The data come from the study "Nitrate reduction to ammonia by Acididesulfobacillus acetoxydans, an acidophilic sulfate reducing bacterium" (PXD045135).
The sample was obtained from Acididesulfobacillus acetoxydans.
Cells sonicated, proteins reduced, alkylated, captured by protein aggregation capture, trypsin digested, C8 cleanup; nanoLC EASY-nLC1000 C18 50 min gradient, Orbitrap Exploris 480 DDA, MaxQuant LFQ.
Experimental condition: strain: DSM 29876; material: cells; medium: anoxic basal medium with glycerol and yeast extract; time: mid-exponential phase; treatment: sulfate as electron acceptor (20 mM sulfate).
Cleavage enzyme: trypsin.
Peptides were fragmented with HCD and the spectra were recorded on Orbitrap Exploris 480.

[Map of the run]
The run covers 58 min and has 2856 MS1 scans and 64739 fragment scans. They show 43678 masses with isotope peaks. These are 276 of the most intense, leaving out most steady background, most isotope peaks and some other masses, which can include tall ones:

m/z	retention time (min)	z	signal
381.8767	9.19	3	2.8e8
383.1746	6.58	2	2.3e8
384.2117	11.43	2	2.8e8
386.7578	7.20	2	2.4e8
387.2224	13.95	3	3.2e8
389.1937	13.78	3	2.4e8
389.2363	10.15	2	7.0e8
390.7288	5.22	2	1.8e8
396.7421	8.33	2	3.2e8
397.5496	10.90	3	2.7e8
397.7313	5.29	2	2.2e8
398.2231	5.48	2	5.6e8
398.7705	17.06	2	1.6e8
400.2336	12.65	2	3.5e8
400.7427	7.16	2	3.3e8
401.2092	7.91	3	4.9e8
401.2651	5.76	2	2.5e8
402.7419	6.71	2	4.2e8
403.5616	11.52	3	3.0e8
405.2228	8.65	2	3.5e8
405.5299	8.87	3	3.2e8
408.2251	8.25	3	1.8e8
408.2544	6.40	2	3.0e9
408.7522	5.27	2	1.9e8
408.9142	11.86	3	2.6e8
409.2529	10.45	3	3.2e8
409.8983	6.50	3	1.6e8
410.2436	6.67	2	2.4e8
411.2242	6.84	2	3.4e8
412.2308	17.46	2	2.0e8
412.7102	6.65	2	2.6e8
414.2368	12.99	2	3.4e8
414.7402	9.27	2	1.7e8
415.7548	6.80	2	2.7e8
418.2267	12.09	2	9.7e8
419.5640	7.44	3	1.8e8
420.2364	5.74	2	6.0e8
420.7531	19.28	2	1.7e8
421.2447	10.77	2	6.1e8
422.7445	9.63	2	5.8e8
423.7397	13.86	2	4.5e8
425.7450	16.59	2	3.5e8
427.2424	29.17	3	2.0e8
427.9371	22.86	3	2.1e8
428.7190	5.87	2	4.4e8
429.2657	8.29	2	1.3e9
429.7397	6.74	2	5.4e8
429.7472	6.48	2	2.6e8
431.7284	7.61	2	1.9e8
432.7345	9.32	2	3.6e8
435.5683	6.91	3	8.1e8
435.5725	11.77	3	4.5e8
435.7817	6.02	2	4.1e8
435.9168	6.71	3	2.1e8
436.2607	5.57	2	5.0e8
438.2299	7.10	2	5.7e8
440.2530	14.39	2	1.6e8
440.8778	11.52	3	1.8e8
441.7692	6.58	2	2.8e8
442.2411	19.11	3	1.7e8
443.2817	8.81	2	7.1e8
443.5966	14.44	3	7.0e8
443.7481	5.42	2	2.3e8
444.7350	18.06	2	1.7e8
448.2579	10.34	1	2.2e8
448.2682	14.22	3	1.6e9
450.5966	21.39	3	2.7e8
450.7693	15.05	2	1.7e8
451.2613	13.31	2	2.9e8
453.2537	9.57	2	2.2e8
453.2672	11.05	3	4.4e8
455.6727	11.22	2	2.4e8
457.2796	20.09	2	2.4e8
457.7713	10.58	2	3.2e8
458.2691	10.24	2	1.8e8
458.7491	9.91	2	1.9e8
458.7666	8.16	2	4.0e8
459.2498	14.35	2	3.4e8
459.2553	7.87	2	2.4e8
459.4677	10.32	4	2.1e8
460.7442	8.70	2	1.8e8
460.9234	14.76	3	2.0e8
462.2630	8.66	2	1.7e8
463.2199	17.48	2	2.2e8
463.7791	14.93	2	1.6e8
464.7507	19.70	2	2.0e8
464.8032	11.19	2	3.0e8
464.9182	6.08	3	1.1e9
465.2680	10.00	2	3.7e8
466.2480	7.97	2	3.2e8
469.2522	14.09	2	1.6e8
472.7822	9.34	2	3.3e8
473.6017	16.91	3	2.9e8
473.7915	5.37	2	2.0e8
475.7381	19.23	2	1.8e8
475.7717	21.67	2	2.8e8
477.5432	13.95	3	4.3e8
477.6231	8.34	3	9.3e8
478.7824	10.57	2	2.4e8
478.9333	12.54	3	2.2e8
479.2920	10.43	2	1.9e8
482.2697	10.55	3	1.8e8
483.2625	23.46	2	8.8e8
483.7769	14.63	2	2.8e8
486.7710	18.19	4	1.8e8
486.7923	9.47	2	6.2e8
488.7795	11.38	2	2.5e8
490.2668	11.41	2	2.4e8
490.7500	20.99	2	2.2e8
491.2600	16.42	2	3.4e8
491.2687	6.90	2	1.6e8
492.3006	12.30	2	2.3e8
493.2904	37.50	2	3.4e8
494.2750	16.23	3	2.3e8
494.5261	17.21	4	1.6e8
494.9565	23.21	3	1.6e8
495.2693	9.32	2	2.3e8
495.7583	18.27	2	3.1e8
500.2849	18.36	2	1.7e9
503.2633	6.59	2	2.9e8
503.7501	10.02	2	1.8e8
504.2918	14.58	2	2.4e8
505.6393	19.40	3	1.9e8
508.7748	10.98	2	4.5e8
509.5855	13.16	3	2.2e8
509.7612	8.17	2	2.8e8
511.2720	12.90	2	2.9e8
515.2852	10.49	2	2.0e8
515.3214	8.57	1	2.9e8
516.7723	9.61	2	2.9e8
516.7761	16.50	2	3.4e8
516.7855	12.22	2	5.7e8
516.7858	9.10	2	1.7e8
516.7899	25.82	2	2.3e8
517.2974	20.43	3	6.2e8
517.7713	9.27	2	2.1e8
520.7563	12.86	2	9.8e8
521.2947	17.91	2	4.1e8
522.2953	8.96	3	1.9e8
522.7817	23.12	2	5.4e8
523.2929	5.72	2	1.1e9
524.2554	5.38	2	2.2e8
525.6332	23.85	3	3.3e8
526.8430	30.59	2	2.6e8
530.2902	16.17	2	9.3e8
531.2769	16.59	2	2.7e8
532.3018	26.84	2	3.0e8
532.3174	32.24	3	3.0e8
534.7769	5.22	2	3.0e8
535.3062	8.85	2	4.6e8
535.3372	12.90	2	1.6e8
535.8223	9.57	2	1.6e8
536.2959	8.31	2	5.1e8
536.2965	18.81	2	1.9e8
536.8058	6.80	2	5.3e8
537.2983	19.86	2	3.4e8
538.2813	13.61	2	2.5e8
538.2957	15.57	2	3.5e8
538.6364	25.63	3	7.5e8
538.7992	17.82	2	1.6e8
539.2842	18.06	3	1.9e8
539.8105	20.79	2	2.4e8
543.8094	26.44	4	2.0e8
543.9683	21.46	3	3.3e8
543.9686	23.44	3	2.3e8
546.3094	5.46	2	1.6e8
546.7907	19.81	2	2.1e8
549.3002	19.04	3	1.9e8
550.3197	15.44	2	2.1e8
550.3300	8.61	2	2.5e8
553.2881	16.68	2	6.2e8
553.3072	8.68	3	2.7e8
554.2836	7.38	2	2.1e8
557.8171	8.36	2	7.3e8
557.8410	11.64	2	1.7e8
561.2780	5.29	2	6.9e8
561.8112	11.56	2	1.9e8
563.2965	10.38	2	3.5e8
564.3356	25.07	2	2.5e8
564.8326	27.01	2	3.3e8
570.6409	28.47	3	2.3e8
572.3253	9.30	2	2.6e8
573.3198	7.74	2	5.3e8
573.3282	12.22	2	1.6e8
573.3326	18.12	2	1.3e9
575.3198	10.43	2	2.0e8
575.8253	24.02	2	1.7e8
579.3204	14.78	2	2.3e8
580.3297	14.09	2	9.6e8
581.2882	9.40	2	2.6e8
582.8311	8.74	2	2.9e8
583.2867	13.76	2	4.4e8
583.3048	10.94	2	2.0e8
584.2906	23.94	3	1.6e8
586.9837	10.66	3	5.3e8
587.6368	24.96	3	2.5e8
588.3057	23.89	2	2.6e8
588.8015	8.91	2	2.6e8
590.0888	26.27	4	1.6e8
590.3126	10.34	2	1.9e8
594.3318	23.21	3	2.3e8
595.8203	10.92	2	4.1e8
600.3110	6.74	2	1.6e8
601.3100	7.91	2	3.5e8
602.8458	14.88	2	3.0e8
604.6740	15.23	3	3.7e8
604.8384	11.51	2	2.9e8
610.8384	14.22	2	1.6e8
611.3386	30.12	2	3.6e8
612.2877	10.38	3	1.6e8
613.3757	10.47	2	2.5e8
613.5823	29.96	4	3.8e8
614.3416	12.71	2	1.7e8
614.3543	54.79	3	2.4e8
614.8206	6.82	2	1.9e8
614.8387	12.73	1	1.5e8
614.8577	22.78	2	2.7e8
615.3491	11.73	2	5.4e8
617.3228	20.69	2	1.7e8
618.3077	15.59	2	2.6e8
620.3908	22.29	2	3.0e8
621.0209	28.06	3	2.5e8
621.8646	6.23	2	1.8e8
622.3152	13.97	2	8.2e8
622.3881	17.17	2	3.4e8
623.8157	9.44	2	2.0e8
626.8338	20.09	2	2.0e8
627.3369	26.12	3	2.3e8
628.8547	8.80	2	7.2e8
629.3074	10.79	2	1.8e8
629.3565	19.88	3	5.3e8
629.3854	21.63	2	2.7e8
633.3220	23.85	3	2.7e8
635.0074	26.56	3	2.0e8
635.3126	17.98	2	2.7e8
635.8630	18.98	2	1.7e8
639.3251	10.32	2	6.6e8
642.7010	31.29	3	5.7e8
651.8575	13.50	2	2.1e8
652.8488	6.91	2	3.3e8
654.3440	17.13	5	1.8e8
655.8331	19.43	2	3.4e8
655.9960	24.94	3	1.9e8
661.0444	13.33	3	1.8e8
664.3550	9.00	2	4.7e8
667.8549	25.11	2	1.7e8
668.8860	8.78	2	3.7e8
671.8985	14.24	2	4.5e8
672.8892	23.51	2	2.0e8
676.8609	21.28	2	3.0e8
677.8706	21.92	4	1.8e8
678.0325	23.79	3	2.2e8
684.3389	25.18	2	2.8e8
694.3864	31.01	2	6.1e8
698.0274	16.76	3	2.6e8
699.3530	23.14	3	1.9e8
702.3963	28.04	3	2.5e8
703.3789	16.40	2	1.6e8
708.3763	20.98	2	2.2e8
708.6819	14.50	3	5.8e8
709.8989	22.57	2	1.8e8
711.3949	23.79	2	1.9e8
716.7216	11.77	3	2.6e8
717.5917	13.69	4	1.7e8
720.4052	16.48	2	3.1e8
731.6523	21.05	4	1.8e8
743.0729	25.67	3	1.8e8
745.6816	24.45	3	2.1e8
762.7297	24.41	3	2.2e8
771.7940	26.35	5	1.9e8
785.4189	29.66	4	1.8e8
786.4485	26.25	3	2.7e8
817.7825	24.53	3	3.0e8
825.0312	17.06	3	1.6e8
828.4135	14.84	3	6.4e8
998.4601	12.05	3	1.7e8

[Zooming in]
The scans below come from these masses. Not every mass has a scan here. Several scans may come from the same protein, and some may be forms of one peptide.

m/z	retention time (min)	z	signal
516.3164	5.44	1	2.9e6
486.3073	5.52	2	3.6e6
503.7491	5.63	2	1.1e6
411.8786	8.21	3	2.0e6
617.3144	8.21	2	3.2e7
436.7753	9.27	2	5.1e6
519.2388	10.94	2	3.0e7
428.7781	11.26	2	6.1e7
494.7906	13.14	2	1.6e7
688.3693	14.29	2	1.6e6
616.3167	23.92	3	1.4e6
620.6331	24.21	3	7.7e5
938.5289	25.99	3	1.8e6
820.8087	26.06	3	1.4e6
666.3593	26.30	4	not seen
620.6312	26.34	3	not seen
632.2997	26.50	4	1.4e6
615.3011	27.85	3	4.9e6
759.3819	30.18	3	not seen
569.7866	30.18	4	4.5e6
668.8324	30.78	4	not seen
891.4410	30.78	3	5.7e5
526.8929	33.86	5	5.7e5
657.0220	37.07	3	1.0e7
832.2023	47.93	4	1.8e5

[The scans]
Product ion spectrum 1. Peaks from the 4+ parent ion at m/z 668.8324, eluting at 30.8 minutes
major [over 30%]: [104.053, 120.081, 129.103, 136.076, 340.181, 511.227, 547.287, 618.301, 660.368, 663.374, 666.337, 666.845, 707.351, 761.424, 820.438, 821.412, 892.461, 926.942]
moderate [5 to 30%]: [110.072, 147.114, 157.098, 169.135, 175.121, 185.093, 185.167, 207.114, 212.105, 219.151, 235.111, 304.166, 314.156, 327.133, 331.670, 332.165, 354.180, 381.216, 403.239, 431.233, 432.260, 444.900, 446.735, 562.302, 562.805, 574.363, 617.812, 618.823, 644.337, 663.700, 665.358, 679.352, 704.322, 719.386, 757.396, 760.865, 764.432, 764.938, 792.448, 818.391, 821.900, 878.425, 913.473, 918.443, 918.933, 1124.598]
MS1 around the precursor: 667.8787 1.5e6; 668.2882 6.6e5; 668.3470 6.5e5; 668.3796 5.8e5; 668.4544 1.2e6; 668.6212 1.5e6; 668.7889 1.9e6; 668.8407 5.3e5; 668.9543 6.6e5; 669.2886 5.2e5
What each peak is: 110.072 [immonium H]; 120.081 [immonium F]; 354.180 [b6(2+)]; 511.227 [b4]; 574.363 [y5]; 618.301 [y16(3+)]; 707.351 [b6]; 792.448 [a7]; 820.438 [b7]; 878.425 [y15(2+)]; 918.443 [y16-NH3(2+)]; 926.942 [y16(2+)]
Peptide candidates: {"(pyro)-QERNPVIPDASGHDEWFHKLNSL": 0.60}
Source protein: Uncharacterized protein (DEACI_1915, A0A8S0WY30), if the peptide is right

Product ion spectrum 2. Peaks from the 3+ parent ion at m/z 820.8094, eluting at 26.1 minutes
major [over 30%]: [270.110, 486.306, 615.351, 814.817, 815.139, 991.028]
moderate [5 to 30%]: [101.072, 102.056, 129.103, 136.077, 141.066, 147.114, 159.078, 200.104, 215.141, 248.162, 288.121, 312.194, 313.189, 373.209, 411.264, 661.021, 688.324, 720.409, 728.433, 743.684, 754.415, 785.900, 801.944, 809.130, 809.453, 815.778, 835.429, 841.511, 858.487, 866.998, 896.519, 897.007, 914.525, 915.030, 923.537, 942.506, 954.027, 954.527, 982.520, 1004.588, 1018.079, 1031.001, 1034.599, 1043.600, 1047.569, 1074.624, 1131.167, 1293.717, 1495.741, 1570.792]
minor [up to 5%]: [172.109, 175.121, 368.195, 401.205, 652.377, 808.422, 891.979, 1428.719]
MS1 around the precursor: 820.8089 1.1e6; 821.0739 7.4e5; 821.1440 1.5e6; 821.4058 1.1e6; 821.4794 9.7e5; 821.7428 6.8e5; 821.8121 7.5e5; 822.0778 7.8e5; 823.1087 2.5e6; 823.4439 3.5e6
What each peak is: 101.072 [a1]; 102.056 [immonium E]; 129.103 [y1-H2O]; 136.077 [immonium Y]; 147.114 [y1]; 172.109 [a2]; 200.104 [b2]; 248.162 [y2]; 313.189 [b3]; 368.195 [int PAAQ]; 615.351 [y6]; 652.377 [b6-NH3]; 720.409 [b12-NH3(2+)]; 728.433 [y7]; 754.415 [y13(2+)]; 801.944 [b13-NH3(2+)]; 814.817 [p-H2O(3+)]; 815.139 [p-NH3(3+)]; 841.511 [y8]; 858.487 [b14-NH3(2+)]; 866.998 [b14(2+)]; 896.519 [y15(2+)]; 914.525 [b15-H2O(2+)]; 915.030 [b15-NH3(2+)]; 923.537 [b15(2+)]; 954.027 [y16(2+)]; 954.527 [y16(2+) 13C]; 1004.588 [y9]; 1018.079 [y17(2+)]; 1034.599 [b18-NH3(2+)]; 1074.624 [y18(2+)]; 1131.167 [y19(2+)]
Peptide candidates: {"QALIKDKRFENLYLLPAAQTK": 0.99}
Source protein: Septum site-determining protein MinD (DEACI_0055, A0A8S0VVG4)

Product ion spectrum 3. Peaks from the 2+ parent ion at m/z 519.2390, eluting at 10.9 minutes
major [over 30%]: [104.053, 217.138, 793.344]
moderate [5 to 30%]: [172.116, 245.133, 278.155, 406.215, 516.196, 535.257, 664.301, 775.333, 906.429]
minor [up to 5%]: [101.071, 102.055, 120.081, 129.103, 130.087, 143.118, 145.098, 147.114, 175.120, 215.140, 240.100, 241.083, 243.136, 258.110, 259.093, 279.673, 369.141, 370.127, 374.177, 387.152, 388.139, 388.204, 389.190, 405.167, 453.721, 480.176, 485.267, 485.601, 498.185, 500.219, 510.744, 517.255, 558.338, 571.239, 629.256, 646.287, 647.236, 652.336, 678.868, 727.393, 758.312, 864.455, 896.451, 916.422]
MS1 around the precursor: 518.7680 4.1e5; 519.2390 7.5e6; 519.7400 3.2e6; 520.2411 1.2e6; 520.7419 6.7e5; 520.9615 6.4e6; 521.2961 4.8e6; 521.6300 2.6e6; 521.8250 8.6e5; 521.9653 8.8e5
What each peak is: 101.071 [immonium Q]; 102.055 [immonium E]; 104.053 [immonium M]; 129.103 [y1-H2O]; 130.087 [y1-NH3]; 147.114 [y1]; 215.140 [int IE-CO]; 217.138 [a2]; 240.100 [int EQ-H2O]; 241.083 [int EE-H2O]; 243.136 [int IE]; 245.133 [b2]; 258.110 [int EQ]; 259.093 [int EE]; 278.155 [y2]; 369.141 [int EEQ-H2O]; 370.127 [int EEE-H2O]; 374.177 [b3]; 387.152 [int EEQ]; 388.139 [int EEE]; 388.204 [y3-H2O]; 389.190 [y3-NH3]; 406.215 [y3]; 453.721 [y7(2+)]; 516.196 [int EEEQ]; 535.257 [y4]; 646.287 [y5-H2O]; 664.301 [y5]; 775.333 [y6-H2O]; 793.344 [y6]; 906.429 [y7]
Peptide candidates: {"MIEEEQMK": 0.99}
Source protein: Large ribosomal subunit protein bL19 (rplS, A0A8S0W4Z3)

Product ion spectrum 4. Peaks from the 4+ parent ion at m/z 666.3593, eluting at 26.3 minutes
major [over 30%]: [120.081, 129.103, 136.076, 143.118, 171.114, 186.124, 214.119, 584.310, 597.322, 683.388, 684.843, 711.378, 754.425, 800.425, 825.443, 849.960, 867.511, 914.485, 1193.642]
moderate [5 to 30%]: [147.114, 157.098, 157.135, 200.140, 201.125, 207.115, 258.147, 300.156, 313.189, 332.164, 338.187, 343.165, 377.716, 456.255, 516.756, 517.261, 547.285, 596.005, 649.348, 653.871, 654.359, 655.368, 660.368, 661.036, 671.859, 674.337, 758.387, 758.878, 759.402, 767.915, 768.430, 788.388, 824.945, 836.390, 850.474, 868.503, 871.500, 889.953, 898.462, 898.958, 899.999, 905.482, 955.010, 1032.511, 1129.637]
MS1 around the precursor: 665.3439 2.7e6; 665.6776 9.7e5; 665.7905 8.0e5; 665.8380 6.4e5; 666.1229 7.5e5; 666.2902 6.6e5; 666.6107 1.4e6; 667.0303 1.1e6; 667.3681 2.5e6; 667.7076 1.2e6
What each peak is: 120.081 [immonium F]; 129.103 [y1-H2O]; 147.114 [y1]; 332.164 [int ALM(ox)]; 343.165 [int NLD]; 377.716 [b7(2+)]; 456.255 [b4]; 584.310 [b5]; 597.322 [y10(2+)]; 653.871 [y11(2+)]; 683.388 [b6]; 711.378 [y12(2+)]; 754.425 [b7]; 759.402 [y13-NH3(2+)]; 767.915 [y13(2+)]; 824.945 [y14(2+)]; 825.443 [y14(2+) 13C]; 850.474 [b8-NH3]; 867.511 [b8]; 889.953 [y15-NH3(2+)]; 898.462 [y15(2+)]; 898.958 [y15(2+) 13C]; 955.010 [y16(2+)]; 1129.637 [y10-CH4SO]; 1193.642 [y10]
Peptide candidates: {"IRGEQVALM(ox)NLDIPDGLM(ox)NKFKK": 0.99}
Source protein: Septum site-determining protein MinD (DEACI_0055, A0A8S0VVG4)

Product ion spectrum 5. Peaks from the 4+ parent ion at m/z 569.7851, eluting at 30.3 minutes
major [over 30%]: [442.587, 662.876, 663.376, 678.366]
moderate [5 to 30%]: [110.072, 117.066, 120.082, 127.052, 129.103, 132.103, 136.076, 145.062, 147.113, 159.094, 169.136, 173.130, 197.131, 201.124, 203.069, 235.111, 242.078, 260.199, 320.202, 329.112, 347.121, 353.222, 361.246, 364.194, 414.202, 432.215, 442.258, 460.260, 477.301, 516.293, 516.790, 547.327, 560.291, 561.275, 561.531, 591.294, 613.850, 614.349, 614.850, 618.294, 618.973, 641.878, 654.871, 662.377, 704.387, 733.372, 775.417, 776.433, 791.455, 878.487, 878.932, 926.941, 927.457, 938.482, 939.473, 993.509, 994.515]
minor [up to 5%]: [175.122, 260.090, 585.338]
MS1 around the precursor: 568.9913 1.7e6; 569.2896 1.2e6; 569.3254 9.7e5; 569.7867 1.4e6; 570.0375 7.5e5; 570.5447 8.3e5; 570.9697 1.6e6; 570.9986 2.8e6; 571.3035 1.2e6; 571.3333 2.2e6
What each peak is: 110.072 [immonium H]; 120.082 [immonium F]; 132.103 [y1]; 159.094 [immonium W]; 201.124 [y2-H2O]; 618.294 [y16(3+)]; 926.941 [y16(2+)]
Peptide candidates: {"NPVIPDASGHDEWFHKLNSL": 0.60}
Source protein: Uncharacterized protein (DEACI_1915, A0A8S0WY30), if the peptide is right
Probably co-isolated: GSDSIMWTLK (2+, m/z 569.29): 145.062 [b2]; 147.113 [y1]; 260.090 [b3]; 260.199 [y2]; 347.121 [b4]; 361.246 [y3]; 547.327 [y4]; 678.366 [y5]; 993.509 [y8]

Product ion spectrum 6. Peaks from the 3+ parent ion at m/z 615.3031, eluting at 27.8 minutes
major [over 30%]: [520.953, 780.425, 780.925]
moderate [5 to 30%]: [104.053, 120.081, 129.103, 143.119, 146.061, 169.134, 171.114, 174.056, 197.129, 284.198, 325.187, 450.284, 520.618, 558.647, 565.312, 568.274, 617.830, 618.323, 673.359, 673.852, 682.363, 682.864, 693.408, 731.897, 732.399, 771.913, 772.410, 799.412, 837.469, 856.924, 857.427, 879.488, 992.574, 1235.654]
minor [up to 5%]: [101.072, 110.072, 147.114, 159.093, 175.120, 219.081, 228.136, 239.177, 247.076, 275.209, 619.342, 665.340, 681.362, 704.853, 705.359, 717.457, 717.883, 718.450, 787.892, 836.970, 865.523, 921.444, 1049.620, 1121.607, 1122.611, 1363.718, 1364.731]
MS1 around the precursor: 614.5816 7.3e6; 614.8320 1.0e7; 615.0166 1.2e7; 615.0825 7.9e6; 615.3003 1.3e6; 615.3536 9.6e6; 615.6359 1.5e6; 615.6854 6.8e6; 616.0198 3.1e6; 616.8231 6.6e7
What each peak is: 101.072 [immonium Q]; 104.053 [immonium M]; 129.103 [y1-H2O]; 147.114 [y1]; 219.081 [a2]; 247.076 [b2]; 275.209 [y2]; 717.883 [y11(2+)]; 799.412 [y12(2+)]; 856.924 [y13(2+)]; 857.427 [y13(2+) 13C]; 921.444 [y7]
Peptide candidates: {"MDYIRMIEEEQMKK": 0.90}
Source protein: Large ribosomal subunit protein bL19 (rplS, A0A8S0W4Z3)
Probably co-isolated: GLLPVQNELWKDKFR (3+, m/z 615.02): 171.114 [b2]; 175.120 [y1]; 284.198 [b3]; 450.284 [y3]; 565.312 [y4]; 693.408 [y5]; 879.488 [y6]; 992.574 [y7]; 1235.654 [y9]; 1363.718 [y10]

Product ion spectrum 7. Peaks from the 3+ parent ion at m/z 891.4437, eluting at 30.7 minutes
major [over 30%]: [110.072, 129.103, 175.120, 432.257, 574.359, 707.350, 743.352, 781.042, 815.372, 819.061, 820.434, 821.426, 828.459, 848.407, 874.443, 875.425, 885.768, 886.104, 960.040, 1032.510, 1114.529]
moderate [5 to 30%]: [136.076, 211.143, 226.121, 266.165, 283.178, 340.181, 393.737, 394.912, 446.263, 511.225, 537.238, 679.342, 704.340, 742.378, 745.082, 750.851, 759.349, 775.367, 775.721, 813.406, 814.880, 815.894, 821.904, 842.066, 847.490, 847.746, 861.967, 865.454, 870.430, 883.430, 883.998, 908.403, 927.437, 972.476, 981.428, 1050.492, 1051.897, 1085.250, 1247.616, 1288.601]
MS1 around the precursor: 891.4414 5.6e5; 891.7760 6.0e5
What each peak is: 110.072 [immonium H]; 446.263 [y4]; 511.225 [b4]; 574.359 [y5]; 704.340 [y11-H2O(2+)]; 707.350 [b6]; 814.880 [b15(2+)]; 820.434 [b7]; 885.768 [p-NH3(3+)]; 886.104 [p-NH3(3+) 13C]; 981.428 [b17(2+)]; 1032.510 [b9]; 1247.616 [b12]
Peptide candidates: {"(pyro)-QERNPVIPDASGHDEWFHKLNSL": 0.90}
Source protein: Uncharacterized protein (DEACI_1915, A0A8S0WY30)

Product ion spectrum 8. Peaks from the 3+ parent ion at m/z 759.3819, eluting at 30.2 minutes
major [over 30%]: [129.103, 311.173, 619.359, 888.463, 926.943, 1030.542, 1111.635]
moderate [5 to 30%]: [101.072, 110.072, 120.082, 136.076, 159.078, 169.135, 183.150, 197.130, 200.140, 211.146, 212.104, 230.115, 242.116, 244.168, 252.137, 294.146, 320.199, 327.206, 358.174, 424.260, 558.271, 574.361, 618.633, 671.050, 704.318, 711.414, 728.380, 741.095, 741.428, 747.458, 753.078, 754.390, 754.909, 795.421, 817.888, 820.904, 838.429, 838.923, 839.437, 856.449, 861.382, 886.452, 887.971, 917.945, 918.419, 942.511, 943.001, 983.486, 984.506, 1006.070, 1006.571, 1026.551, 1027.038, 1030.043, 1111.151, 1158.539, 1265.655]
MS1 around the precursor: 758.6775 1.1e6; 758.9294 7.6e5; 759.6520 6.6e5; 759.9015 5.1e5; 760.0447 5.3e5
Relative to scan 7, the neutral mass is about 396.19 Da lighter. Shared peaks include scan 7's y5. Shifted by that mass: that scan's b6 to 311.173 (b3 here), b7 to 424.260 (b4 here).
What each peak is: 110.072 [immonium H]; 120.082 [immonium F]; 212.104 [b2]; 294.146 [b3-NH3]; 311.173 [b3]; 424.260 [b4]; 574.361 [y5]; 711.414 [y6]; 820.904 [y14(2+)]; 917.945 [y16-H2O(2+)]; 918.419 [y16-NH3(2+)]; 926.943 [y16(2+)]; 983.486 [y17(2+)]; 1026.551 [y8-H2O]
Peptide candidates: {"NPVIPDASGHDEWFHKLNSL": 0.90}
Source protein: Uncharacterized protein (DEACI_1915, A0A8S0WY30)

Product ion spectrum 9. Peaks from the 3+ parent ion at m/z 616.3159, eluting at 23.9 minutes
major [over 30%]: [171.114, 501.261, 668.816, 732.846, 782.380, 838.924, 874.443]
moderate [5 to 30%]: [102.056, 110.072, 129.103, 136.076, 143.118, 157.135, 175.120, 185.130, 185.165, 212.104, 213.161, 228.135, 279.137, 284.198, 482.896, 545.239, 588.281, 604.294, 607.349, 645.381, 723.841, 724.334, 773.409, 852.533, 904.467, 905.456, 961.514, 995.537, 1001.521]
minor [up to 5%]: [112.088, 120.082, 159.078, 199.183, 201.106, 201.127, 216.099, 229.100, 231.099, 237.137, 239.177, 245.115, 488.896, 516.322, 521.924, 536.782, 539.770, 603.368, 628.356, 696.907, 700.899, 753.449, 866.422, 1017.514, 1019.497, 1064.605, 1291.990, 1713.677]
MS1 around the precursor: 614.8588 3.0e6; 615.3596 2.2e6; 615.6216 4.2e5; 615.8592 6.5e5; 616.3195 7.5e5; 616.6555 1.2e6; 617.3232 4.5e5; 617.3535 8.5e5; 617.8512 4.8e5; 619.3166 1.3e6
What each peak is: 102.056 [immonium E]; 112.088 [immonium R-NH3]; 143.118 [a2]; 157.135 [int AL-CO]; 171.114 [b2]; 175.120 [y1]; 185.130 [int AL]; 185.165 [int LV-CO]; 213.161 [int LV]; 228.135 [int VQ]; 231.099 [int TE]; 284.198 [b3]; 521.924 [y13(3+)]; 539.770 [y9(2+)]; 604.294 [y10(2+)]; 668.816 [y11(2+)]; 723.841 [y12-H2O(2+)]; 724.334 [y12-NH3(2+)]; 732.846 [y12(2+)]; 782.380 [y13(2+)]; 838.924 [y14(2+)]; 874.443 [y15(2+)]
Peptide candidates: {"VALVQEESVMREATER": 0.99}
Source protein: Aminotransferase (DEACI_0361, A0A8S0XCI3)

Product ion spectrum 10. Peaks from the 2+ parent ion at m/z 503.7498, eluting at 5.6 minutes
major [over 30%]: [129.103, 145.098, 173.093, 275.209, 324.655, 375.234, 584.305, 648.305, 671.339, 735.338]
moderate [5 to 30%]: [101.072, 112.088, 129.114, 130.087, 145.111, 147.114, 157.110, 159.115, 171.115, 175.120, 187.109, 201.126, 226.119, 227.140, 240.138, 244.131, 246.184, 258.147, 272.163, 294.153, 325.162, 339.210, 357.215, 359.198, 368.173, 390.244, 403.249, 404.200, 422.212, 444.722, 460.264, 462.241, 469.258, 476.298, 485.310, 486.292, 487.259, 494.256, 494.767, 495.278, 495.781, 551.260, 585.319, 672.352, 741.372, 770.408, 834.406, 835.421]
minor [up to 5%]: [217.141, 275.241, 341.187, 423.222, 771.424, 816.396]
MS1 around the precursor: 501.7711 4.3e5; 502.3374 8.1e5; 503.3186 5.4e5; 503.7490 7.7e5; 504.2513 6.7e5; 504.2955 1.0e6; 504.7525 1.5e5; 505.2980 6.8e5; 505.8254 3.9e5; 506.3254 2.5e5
What each peak is: 101.072 [immonium Q]; 129.103 [y1-H2O]; 130.087 [y1-NH3]; 145.098 [a2]; 147.114 [y1]; 173.093 [b2]; 240.138 [int AVS-H2O]; 258.147 [int AVS]; 272.163 [b3]; 294.153 [y2]; 324.655 [y5(2+)]; 341.187 [b4-H2O]; 359.198 [b4]; 368.173 [y6(2+)]; 404.200 [y3-H2O]; 422.212 [y3]; 444.722 [y8-NH3(2+)]; 551.260 [y4]; 584.305 [y5-CH4SO]; 648.305 [y5]; 671.339 [y6-CH4SO]; 735.338 [y6]; 770.408 [y7-CH4SO]; 816.396 [y7-H2O]; 834.406 [y7]
Peptide candidates: {"TAVSPEQM(ox)K": 0.99}
Source protein: Septum site-determining protein MinD (DEACI_0055, A0A8S0VVG4)

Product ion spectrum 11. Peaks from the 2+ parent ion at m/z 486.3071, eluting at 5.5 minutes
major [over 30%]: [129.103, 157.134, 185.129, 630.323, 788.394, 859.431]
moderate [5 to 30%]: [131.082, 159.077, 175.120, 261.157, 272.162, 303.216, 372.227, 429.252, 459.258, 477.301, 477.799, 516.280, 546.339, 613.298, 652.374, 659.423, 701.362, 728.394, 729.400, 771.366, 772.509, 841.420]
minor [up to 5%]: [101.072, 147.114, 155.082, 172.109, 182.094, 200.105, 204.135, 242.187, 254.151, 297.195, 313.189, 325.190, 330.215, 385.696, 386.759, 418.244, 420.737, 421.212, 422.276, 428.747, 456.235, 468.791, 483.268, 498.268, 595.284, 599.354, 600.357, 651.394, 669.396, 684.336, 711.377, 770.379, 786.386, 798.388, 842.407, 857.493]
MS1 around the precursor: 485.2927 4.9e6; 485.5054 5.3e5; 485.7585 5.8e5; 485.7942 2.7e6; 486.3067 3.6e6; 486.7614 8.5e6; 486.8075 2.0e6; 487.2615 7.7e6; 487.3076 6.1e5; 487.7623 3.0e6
Relative to scan 2, the neutral mass is about 1488.81 Da lighter. The peaks in common include scan 2's b2 and b3. Moved by the same mass, divided by the ion's charge: that scan's y18(2+) to 330.215 (y5(2+) here), y19(2+) to 386.759 (y6(2+) here).
What each peak is: 101.072 [a1]; 172.109 [a2]; 175.120 [y1]; 182.094 [b2-H2O]; 200.105 [b2]; 303.216 [y2]; 313.189 [b3]; 330.215 [y5(2+)]; 372.227 [int KDK]; 386.759 [y6(2+)]; 418.244 [y3]; 422.276 [y7(2+)]; 477.301 [p-H2O(2+)]; 477.799 [p-H2O(2+) 13C]; 546.339 [y4]; 652.374 [b6-NH3]; 659.423 [y5]; 669.396 [b6]; 772.509 [y6]
Peptide candidates: {"QALIKDKR": 0.99}
Source protein: Septum site-determining protein MinD (DEACI_0055, A0A8S0VVG4)
Probably co-isolated: LASANGPTGGK (2+, m/z 486.76): 147.114 [y1]; 185.129 [b2]; 204.135 [y2]; 261.157 [y3]; 272.162 [b3]; 459.258 [y5]; 516.280 [y6]; 630.323 [y7]; 701.362 [y8]; 788.394 [y9]; 859.431 [y10]

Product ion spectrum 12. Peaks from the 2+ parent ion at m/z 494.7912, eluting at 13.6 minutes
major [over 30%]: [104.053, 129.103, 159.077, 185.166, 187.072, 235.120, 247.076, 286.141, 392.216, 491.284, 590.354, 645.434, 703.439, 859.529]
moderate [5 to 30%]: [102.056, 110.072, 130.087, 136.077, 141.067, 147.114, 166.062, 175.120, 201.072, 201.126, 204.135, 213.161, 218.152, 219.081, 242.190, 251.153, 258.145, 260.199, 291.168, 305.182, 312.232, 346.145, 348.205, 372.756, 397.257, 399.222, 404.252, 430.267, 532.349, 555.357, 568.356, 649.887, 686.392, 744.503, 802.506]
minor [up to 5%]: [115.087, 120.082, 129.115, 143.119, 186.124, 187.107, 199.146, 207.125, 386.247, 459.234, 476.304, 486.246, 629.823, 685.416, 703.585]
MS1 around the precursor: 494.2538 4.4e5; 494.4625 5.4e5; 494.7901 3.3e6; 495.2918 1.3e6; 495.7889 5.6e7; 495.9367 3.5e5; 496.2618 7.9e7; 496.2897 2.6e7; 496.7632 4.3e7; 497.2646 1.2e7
What each peak is: 102.056 [immonium E]; 129.103 [y1-H2O]; 130.087 [y1-NH3]; 147.114 [y1]; 159.077 [a2]; 185.166 [int VI-CO]; 186.124 [y2-H2O]; 187.072 [b2]; 187.107 [y2-NH3]; 199.146 [int VV]; 201.126 [int VT]; 204.135 [y2]; 213.161 [int VI]; 258.145 [a3]; 286.141 [b3]; 291.168 [y3]; 312.232 [int VIV]; 392.216 [y4]; 399.222 [b4]; 491.284 [y5]; 590.354 [y6]; 703.439 [y7]; 802.506 [y8]
Peptide candidates: {"GEVIVVTSGK": 0.99}
Source protein: Septum site-determining protein MinD (DEACI_0055, A0A8S0VVG4)
Probably co-isolated: MDVLKVSAK (2+, m/z 495.79): 218.152 [y2]; 247.076 [b2]; 305.182 [y3]; 346.145 [b3]; 404.252 [y4]; 532.349 [y5]; 645.434 [y6]; 686.392 [b6]; 744.503 [y7]; 859.529 [y8]

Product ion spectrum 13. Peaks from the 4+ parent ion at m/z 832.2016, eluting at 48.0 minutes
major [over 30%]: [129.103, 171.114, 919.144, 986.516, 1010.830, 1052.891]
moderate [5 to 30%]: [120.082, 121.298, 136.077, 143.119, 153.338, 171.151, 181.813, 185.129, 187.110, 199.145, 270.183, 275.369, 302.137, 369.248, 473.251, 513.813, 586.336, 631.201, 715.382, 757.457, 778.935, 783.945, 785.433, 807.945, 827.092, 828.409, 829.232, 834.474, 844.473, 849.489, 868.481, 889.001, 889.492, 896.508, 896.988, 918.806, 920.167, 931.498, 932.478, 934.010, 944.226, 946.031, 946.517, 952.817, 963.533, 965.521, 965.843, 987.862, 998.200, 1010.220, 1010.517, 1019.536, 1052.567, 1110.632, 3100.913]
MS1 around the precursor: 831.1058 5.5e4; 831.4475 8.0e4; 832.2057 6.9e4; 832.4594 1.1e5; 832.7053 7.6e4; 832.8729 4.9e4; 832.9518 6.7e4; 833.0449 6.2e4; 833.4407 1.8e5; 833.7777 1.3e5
What each peak is: 143.119 [a2]; 171.114 [b2]; 270.183 [b3]; 369.248 [b4]; 473.251 [y4]; 586.336 [y5]; 715.382 [y6]; 834.474 [y15(2+)]; 919.144 [y25(3+)]; 952.817 [y26(3+)]; 986.516 [y27(3+)]; 1019.536 [y28(3+)]; 1052.567 [y29(3+)]
Peptide candidates: {"AVVVTTPEM(ox)SAVRDADRIIGLLEASELSNPR": 0.90}
Source protein: Septum site-determining protein MinD (DEACI_0055, A0A8S0VVG4)

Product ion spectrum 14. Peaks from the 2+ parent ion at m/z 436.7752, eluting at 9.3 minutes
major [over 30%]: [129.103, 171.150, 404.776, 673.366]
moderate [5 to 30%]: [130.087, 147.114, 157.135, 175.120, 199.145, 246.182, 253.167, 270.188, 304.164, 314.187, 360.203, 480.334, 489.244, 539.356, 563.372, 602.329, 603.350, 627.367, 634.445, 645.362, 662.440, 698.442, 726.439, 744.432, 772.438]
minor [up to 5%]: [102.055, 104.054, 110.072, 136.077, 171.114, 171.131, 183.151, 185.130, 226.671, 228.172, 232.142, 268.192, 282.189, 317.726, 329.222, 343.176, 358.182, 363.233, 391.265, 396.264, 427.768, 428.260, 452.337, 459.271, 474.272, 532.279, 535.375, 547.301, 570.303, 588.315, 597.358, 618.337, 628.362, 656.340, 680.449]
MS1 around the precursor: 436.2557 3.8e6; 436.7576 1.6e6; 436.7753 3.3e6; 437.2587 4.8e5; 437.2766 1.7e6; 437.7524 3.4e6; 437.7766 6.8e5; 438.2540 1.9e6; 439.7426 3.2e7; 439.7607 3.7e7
What each peak is: 104.054 [immonium M]; 129.103 [y1-H2O]; 130.087 [y1-NH3]; 147.114 [y1]; 228.172 [y2-H2O]; 246.182 [y2]; 253.167 [b2-NH3]; 314.187 [b5(2+)]; 329.222 [y3-CH4SO]; 358.182 [int PLM(ox)]; 404.776 [p-CH4SO(2+)]; 427.768 [p-H2O(2+)]; 428.260 [p-NH3(2+)]; 452.337 [a4]; 480.334 [b4]; 539.356 [y5-CH4SO]; 563.372 [b5-CH4SO]; 603.350 [y5]; 627.367 [b5]; 662.440 [b6-CH4SO]; 698.442 [a6]; 726.439 [b6]
Peptide candidates: {"IRPLM(ox)VK": 0.95}
Source protein: Septum site-determining protein MinD (DEACI_0055, A0A8S0VVG4)
Probably co-isolated: VVAIEQGR (2+, m/z 436.26): 175.120 [y1]; 199.145 [b2]; 232.142 [y2]; 360.203 [y3]; 489.244 [y4]; 602.329 [y5]; 673.366 [y6]; 772.438 [y7]

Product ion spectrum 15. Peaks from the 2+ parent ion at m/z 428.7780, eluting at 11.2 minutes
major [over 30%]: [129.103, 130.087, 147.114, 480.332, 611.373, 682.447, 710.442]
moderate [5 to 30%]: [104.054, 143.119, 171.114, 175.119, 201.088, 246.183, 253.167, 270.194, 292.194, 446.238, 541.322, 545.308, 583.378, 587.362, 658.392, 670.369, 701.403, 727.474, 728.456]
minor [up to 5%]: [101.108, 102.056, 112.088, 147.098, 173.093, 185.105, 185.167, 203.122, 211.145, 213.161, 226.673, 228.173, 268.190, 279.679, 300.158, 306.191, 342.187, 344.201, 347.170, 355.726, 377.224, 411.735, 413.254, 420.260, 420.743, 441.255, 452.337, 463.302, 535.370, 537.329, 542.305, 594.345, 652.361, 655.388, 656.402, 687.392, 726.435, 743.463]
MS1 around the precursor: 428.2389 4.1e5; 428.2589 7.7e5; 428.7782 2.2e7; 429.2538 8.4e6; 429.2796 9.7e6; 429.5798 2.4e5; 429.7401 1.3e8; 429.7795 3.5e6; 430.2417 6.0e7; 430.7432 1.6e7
Relative to scan 14, this peptide measures about 15.99 Da lighter. Shared peaks include that scan's b4, y1 and y2. Moved by the same mass, divided by the ion's charge: scan 14's b5 to 611.373, b5(2+) to 306.191, b6 to 710.442, y5 to 587.362.
What each peak is: 101.108 [immonium K]; 104.054 [immonium M]; 112.088 [immonium R-NH3]; 129.103 [y1-H2O]; 130.087 [y1-NH3]; 147.114 [y1]; 211.145 [int PL]; 228.173 [y2-H2O]; 246.183 [y2]; 253.167 [b2-NH3]; 270.194 [b2]; 306.191 [b5(2+)]; 342.187 [int PLM]; 344.201 [int LMV]; 355.726 [b6(2+)]; 377.224 [y3]; 420.260 [p-NH3(2+)]; 441.255 [int PLMV]; 452.337 [a4]; 463.302 [b4-NH3]; 480.332 [b4]; 583.378 [a5]; 587.362 [y5]; 594.345 [b5-NH3]; 611.373 [b5]; 682.447 [a6]; 710.442 [b6]; 726.435 [y6-NH3]; 743.463 [y6]
Peptide candidates: {"IRPLMVK": 0.98}
Source protein: Septum site-determining protein MinD (DEACI_0055, A0A8S0VVG4)
Probably co-isolated: AEIVVGDR (2+, m/z 429.74): 175.119 [y1]; 201.088 [b2]; 347.170 [y3]; 446.238 [y4]; 545.308 [y5]; 658.392 [y6]

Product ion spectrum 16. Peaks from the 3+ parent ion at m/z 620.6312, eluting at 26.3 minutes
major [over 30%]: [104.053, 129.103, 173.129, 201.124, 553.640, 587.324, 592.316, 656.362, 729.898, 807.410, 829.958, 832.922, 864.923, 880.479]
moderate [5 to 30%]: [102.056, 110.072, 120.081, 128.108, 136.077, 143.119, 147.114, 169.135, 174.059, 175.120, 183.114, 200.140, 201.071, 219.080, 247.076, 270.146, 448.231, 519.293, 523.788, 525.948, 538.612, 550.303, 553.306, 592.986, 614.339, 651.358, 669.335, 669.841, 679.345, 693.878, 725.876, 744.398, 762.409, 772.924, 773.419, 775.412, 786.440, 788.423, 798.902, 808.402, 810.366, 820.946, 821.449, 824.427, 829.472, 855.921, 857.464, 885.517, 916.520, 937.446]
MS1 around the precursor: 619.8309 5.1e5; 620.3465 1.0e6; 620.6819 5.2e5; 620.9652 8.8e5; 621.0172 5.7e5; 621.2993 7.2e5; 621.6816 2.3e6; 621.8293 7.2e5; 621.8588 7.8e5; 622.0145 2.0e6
Compared with scan 6, the neutral mass is about 15.98 Da heavier. Recurring here: that scan's b2 and y1. Moved by the same mass, divided by the ion's charge: scan 6's y11(2+) to 725.876, y12(2+) to 807.410, y13(2+) to 864.923.
What each peak is: 102.056 [immonium E]; 104.053 [immonium M]; 129.103 [y1-H2O]; 136.077 [immonium Y]; 147.114 [y1]; 219.080 [a2]; 247.076 [b2]; 538.612 [y12(3+)]; 550.303 [y4]; 669.335 [y10(2+)]; 669.841 [y10(2+) 13C]; 679.345 [y5]; 693.878 [y11-CH4SO(2+)]; 725.876 [y11(2+)]; 775.412 [y12-CH4SO(2+)]; 798.902 [y12-NH3(2+)]; 807.410 [y12(2+)]; 810.366 [b6]; 832.922 [y13-CH4SO(2+)]; 855.921 [y13-H2O(2+)]; 864.923 [y13(2+)]
Peptide candidates: {"MDYIRMIEEEQM(ox)KK": 0.99}
Source protein: Large ribosomal subunit protein bL19 (rplS, A0A8S0W4Z3)

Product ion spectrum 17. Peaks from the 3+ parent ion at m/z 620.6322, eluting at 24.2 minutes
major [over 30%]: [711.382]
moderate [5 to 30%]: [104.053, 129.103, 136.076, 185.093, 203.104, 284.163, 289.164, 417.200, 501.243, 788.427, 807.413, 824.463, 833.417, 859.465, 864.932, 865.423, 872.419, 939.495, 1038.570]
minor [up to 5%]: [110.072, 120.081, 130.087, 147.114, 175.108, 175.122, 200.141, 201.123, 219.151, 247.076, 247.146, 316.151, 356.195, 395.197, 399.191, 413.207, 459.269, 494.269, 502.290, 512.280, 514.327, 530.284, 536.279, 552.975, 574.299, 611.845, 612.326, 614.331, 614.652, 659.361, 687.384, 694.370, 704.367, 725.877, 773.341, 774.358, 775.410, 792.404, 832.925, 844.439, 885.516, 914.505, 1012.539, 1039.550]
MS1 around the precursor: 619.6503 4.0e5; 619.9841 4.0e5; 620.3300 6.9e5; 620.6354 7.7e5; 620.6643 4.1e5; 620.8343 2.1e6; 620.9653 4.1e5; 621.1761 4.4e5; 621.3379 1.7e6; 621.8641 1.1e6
Same precursor as scan 16, but 2 min earlier. A modification may sit on another residue here, which would move the fragments between the two sites. The peaks in common include scan 16's b2, y1, y11(2+), y12(2+) and y13(2+).
What each peak is: 104.053 [immonium M]; 129.103 [y1-H2O]; 130.087 [y1-NH3]; 136.076 [immonium Y]; 147.114 [y1]; 247.076 [b2]; 725.877 [y11(2+)]; 775.410 [y12-CH4SO(2+)]; 792.404 [y6]; 807.413 [y12(2+)]; 832.925 [y13-CH4SO(2+)]; 864.932 [y13(2+)]
Peptide candidates: {"MDYIRM(ox)IEEEQMKK": 0.80, "MDYIRMIEEEQM(ox)KK": 0.10}
These differ only in where the modification sits.
Source protein: Large ribosomal subunit protein bL19 (rplS, A0A8S0W4Z3)
Probably co-isolated: TTVDIPLPDGGR (2+, m/z 620.83): 175.122 [y1]; 203.104 [b2]; 289.164 [y3]; 417.200 [b4]; 501.243 [y5]; 530.284 [b5]; 614.331 [y6]; 711.382 [y7]; 939.495 [y9]; 1038.570 [y10]

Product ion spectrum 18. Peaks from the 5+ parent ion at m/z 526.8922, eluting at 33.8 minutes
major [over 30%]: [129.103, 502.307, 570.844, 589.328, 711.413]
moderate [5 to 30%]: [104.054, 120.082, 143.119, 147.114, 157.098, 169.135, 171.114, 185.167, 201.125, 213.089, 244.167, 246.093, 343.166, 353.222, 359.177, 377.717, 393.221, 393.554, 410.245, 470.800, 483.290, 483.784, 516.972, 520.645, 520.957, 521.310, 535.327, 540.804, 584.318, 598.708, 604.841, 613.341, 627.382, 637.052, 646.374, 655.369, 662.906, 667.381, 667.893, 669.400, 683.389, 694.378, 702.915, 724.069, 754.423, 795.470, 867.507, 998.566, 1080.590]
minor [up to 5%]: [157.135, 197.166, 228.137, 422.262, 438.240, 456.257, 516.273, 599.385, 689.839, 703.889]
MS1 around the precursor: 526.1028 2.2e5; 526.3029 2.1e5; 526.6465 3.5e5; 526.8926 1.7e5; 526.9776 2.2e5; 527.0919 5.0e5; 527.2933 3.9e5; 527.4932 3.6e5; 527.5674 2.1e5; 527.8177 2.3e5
Compared with scan 4, this peptide measures about 31.98 Da lighter. The peaks in common include scan 4's b4, b5, b6, b7, b7(2+), b8 and y1.
What each peak is: 104.054 [immonium M]; 120.082 [immonium F]; 129.103 [y1-H2O]; 147.114 [y1]; 343.166 [int NLD]; 359.177 [int LMN]; 377.717 [b7(2+)]; 393.221 [y10(3+)]; 393.554 [y10(3+) 13C]; 438.240 [b4-H2O]; 456.257 [b4]; 483.290 [y8(2+)]; 540.804 [y9(2+)]; 584.318 [b5]; 589.328 [y10(2+)]; 604.841 [b11-NH3(2+)]; 613.341 [b11(2+)]; 683.389 [b6]; 694.378 [y12-H2O(2+)]; 754.423 [b7]; 795.470 [y6]; 867.507 [b8]; 998.566 [b9]; 1080.590 [y9]
Peptide candidates: {"IRGEQVALMNLDIPDGLMNKFKK": 0.99}
Source protein: Septum site-determining protein MinD (DEACI_0055, A0A8S0VVG4)

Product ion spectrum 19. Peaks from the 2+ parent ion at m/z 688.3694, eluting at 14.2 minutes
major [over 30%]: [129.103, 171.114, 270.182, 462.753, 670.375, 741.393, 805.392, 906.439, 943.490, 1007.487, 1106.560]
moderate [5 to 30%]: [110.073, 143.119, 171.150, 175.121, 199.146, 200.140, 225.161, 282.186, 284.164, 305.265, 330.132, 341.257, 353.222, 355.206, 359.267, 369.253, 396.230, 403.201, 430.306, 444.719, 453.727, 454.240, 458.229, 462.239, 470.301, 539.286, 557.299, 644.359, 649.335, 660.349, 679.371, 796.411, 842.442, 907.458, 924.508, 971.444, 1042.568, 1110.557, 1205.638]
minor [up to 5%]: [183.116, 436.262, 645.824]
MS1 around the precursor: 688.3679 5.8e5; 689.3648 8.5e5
Relative to scan 13, the neutral mass is about 1950.05 Da lighter. Recurring here: scan 13's b2, b3 and b4.
What each peak is: 143.119 [a2]; 171.114 [b2]; 171.150 [int VV-CO]; 175.121 [y1]; 199.146 [int VV]; 270.182 [b3]; 341.257 [a4]; 369.253 [b4]; 403.201 [y7(2+)]; 444.719 [y8-H2O(2+)]; 453.727 [y8(2+)]; 470.301 [b5]; 679.371 [p-H2O(2+)]; 741.393 [y7-CH4SO]; 805.392 [y7]; 842.442 [y8-CH4SO]; 906.439 [y8]; 943.490 [y9-CH4SO]; 1007.487 [y9]; 1042.568 [y10-CH4SO]; 1106.560 [y10]; 1205.638 [y11]
Peptide candidates: {"AVVVTTPEM(ox)SAVR": 0.99}
Source protein: Septum site-determining protein MinD (DEACI_0055, A0A8S0VVG4)

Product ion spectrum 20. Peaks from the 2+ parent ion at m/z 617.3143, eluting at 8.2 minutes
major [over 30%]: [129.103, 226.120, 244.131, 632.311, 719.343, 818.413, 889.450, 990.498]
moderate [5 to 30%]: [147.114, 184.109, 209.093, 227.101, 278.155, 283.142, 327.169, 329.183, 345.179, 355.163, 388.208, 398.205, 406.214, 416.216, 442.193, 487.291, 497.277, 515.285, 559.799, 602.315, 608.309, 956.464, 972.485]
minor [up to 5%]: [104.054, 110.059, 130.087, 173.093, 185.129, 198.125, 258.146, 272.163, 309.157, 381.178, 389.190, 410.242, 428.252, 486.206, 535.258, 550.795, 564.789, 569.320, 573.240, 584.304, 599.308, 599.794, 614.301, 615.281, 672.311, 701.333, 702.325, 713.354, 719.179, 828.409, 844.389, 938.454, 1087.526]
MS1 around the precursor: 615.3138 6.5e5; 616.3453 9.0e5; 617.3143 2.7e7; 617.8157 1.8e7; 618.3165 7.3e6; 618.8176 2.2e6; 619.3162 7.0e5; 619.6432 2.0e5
What each peak is: 104.054 [immonium M]; 129.103 [y1-H2O]; 130.087 [y1-NH3]; 147.114 [y1]; 173.093 [int TA]; 226.120 [b2-H2O]; 227.101 [b2-NH3]; 244.131 [b2]; 258.146 [b5(2+)]; 272.163 [int TAV]; 278.155 [y2]; 327.169 [b3-H2O]; 345.179 [b3]; 355.163 [int PEQ]; 389.190 [y3-NH3]; 398.205 [b4-H2O]; 406.214 [y3]; 416.216 [b4]; 442.193 [int SPEQ]; 486.206 [int PEQM]; 487.291 [a5]; 497.277 [b5-H2O]; 515.285 [b5]; 535.258 [y4]; 550.795 [y10-H2O(2+)]; 559.799 [y10(2+)]; 584.304 [b6-H2O]; 602.315 [b6]; 608.309 [p-H2O(2+)]; 614.301 [y5-H2O]; 615.281 [y5-NH3]; 632.311 [y5]; 701.333 [y6-H2O]; 719.343 [y6]; 818.413 [y7]; 828.409 [b8]; 889.450 [y8]; 972.485 [y9-H2O]; 990.498 [y9]
Peptide candidates: {"DKTAVSPEQMK": 0.99}
Source protein: Septum site-determining protein MinD (DEACI_0055, A0A8S0VVG4)

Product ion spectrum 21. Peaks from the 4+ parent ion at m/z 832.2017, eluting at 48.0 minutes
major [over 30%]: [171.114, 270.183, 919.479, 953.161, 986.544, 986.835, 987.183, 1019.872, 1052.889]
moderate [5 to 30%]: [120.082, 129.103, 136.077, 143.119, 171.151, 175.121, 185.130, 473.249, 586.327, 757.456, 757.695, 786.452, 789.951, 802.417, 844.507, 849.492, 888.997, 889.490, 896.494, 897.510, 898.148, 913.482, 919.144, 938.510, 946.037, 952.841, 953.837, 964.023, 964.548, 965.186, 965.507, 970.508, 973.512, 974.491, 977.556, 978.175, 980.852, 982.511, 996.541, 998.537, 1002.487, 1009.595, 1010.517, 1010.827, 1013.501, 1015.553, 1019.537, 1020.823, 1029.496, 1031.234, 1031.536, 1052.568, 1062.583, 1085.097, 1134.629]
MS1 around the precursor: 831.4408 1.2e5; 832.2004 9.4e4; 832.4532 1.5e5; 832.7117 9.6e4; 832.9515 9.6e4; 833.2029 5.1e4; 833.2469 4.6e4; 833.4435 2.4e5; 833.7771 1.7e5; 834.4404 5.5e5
Same precursor as scan 13 and at about the same time. The peaks in common include that scan's b2, b3, y4, y5, y25(3+), y28(3+) and y29(3+).
What each peak is: 143.119 [a2]; 171.114 [b2]; 175.121 [y1]; 270.183 [b3]; 473.249 [y4]; 586.327 [y5]; 802.417 [y7]; 919.144 [y25(3+)]; 919.479 [y25(3+) 13C]; 952.841 [y26(3+)]; 980.852 [b28(3+)]; 1002.487 [y9]; 1013.501 [b10-H2O]; 1019.537 [y28(3+)]; 1019.872 [y28(3+) 13C]; 1052.568 [y29(3+)]
Peptide candidates: {"AVVVTTPEM(ox)SAVRDADRIIGLLEASELSNPR": 0.90}
Source protein: Septum site-determining protein MinD (DEACI_0055, A0A8S0VVG4)

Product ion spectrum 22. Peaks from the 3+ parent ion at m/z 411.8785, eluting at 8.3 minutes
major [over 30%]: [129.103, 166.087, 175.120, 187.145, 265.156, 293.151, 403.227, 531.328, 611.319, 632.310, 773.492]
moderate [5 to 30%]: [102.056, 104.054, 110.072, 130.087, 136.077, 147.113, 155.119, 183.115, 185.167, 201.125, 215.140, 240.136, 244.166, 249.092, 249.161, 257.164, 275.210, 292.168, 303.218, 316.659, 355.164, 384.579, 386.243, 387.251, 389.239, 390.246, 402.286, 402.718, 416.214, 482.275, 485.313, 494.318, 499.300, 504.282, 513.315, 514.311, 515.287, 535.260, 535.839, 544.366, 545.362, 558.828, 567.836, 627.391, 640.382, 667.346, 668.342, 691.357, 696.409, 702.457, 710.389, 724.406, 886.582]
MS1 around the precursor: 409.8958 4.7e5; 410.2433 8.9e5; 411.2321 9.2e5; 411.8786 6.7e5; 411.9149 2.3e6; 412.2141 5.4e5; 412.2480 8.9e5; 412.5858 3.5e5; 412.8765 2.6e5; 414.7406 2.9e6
The same neutral mass as scan 20, at another charge and at about the same time. The peaks in common include scan 20's b4, b5, y1, y4 and y5.
What each peak is: 102.056 [immonium E]; 104.054 [immonium M]; 129.103 [y1-H2O]; 130.087 [y1-NH3]; 147.113 [y1]; 293.151 [b6-NH3(2+)]; 316.659 [y5(2+)]; 416.214 [b4]; 515.287 [b5]; 535.260 [y4]; 632.310 [y5]
Peptide candidates: {"DKTAVSPEQMK": 0.90}
Source protein: Septum site-determining protein MinD (DEACI_0055, A0A8S0VVG4)

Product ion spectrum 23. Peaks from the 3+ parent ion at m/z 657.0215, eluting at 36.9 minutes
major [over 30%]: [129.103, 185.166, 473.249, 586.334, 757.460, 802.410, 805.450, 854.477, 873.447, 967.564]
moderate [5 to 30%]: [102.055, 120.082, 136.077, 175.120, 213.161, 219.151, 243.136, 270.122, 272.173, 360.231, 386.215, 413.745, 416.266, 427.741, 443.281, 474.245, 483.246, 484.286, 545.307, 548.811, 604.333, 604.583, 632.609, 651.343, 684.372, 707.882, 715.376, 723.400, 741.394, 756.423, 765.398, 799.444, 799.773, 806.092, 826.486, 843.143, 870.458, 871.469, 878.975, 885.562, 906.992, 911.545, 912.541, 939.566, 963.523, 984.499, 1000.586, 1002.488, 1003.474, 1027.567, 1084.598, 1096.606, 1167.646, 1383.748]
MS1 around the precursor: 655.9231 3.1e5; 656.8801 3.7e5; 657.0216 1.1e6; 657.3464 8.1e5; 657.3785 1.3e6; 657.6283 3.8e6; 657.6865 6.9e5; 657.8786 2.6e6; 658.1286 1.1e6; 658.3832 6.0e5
Against scan 13, this peptide measures about 1356.73 Da lighter. Shared peaks include that scan's y4, y5 and y6.
What each peak is: 102.055 [immonium E]; 175.120 [y1]; 243.136 [int LE]; 272.173 [y2]; 386.215 [y3]; 427.741 [b8(2+)]; 473.249 [y4]; 484.286 [b9(2+)]; 548.811 [b10(2+)]; 586.334 [y5]; 651.343 [p-NH3(3+)]; 684.372 [b6]; 715.376 [y6]; 741.394 [b7]; 756.423 [y14(2+)]; 802.410 [y7]; 826.486 [a8]; 854.477 [b8]; 873.447 [y8]; 939.566 [a9]; 967.564 [b9]; 1002.488 [y9]; 1096.606 [b10]; 1167.646 [b11]
Peptide candidates: {"DADRIIGLLEASELSNPR": 0.99}
Source protein: Septum site-determining protein MinD (DEACI_0055, A0A8S0VVG4)
Probably co-isolated: VIFVNKLDRENANLDKVLEQLR (4+, m/z 657.38): 213.161 [b2]; 360.231 [b3]; 416.266 [y3]; 545.307 [y4]; 757.460 [y6]; 885.562 [y7]; 1000.586 [y8]

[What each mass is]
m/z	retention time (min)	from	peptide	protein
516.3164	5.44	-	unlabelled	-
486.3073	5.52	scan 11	QALIKDKR	Septum site-determining protein MinD (A0A8S0VVG4)
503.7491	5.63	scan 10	TAVSPEQM(ox)K	Septum site-determining protein MinD (A0A8S0VVG4)
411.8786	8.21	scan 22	DKTAVSPEQMK	Septum site-determining protein MinD (A0A8S0VVG4)
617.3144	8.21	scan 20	DKTAVSPEQMK	Septum site-determining protein MinD (A0A8S0VVG4)
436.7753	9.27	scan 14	IRPLM(ox)VK	Septum site-determining protein MinD (A0A8S0VVG4)
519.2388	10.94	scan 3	MIEEEQMK	rplS
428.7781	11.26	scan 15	IRPLMVK	Septum site-determining protein MinD (A0A8S0VVG4)
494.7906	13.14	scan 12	GEVIVVTSGK	Septum site-determining protein MinD (A0A8S0VVG4)
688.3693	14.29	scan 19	AVVVTTPEM(ox)SAVR	Septum site-determining protein MinD (A0A8S0VVG4)
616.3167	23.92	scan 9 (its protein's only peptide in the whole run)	VALVQEESVMREATER	Aminotransferase (A0A8S0XCI3) (rests on one peptide)
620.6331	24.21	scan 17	MDYIRM(ox)IEEEQMKK (site uncertain)	rplS
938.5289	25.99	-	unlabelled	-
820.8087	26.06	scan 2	QALIKDKRFENLYLLPAAQTK	Septum site-determining protein MinD (A0A8S0VVG4)
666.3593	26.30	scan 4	IRGEQVALM(ox)NLDIPDGLM(ox)NKFKK	Septum site-determining protein MinD (A0A8S0VVG4)
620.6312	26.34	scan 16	MDYIRMIEEEQM(ox)KK	rplS
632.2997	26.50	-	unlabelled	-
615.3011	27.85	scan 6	MDYIRMIEEEQMKK	rplS
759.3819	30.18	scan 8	NPVIPDASGHDEWFHKLNSL	Uncharacterized protein (A0A8S0WY30)
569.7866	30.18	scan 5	NPVIPDASGHDEWFHKLNSL (uncertain)	Uncharacterized protein (A0A8S0WY30), if the peptide is right
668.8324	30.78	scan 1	(pyro)-QERNPVIPDASGHDEWFHKLNSL (uncertain)	Uncharacterized protein (A0A8S0WY30), if the peptide is right
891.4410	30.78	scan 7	(pyro)-QERNPVIPDASGHDEWFHKLNSL	Uncharacterized protein (A0A8S0WY30)
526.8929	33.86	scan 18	IRGEQVALMNLDIPDGLMNKFKK	Septum site-determining protein MinD (A0A8S0VVG4)
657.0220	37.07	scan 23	DADRIIGLLEASELSNPR	Septum site-determining protein MinD (A0A8S0VVG4)
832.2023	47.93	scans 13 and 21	AVVVTTPEM(ox)SAVRDADRIIGLLEASELSNPR	Septum site-determining protein MinD (A0A8S0VVG4)

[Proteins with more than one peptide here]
- Scans 2, 4, 10, 11, 12, 13, 14, 15, 18, 19, 20, 21, 22 and 23: 10 peptides of Septum site-determining protein MinD (DEACI_0055, A0A8S0VVG4). These scans cover residues 2-11, 72-103, 138-168, 174-180 and 237-259 of its 264 residues.
- Scans 3, 6, 16 and 17: 2 peptides of Large ribosomal subunit protein bL19 (rplS, A0A8S0W4Z3). These scans cover residues 1-14 of its 113 residues.
- Scans 7 and 8: 2 peptides of Uncharacterized protein (DEACI_1915, A0A8S0WY30). These scans cover residues 41-63 of its 63 residues. Scans 1 and 5 may belong here too.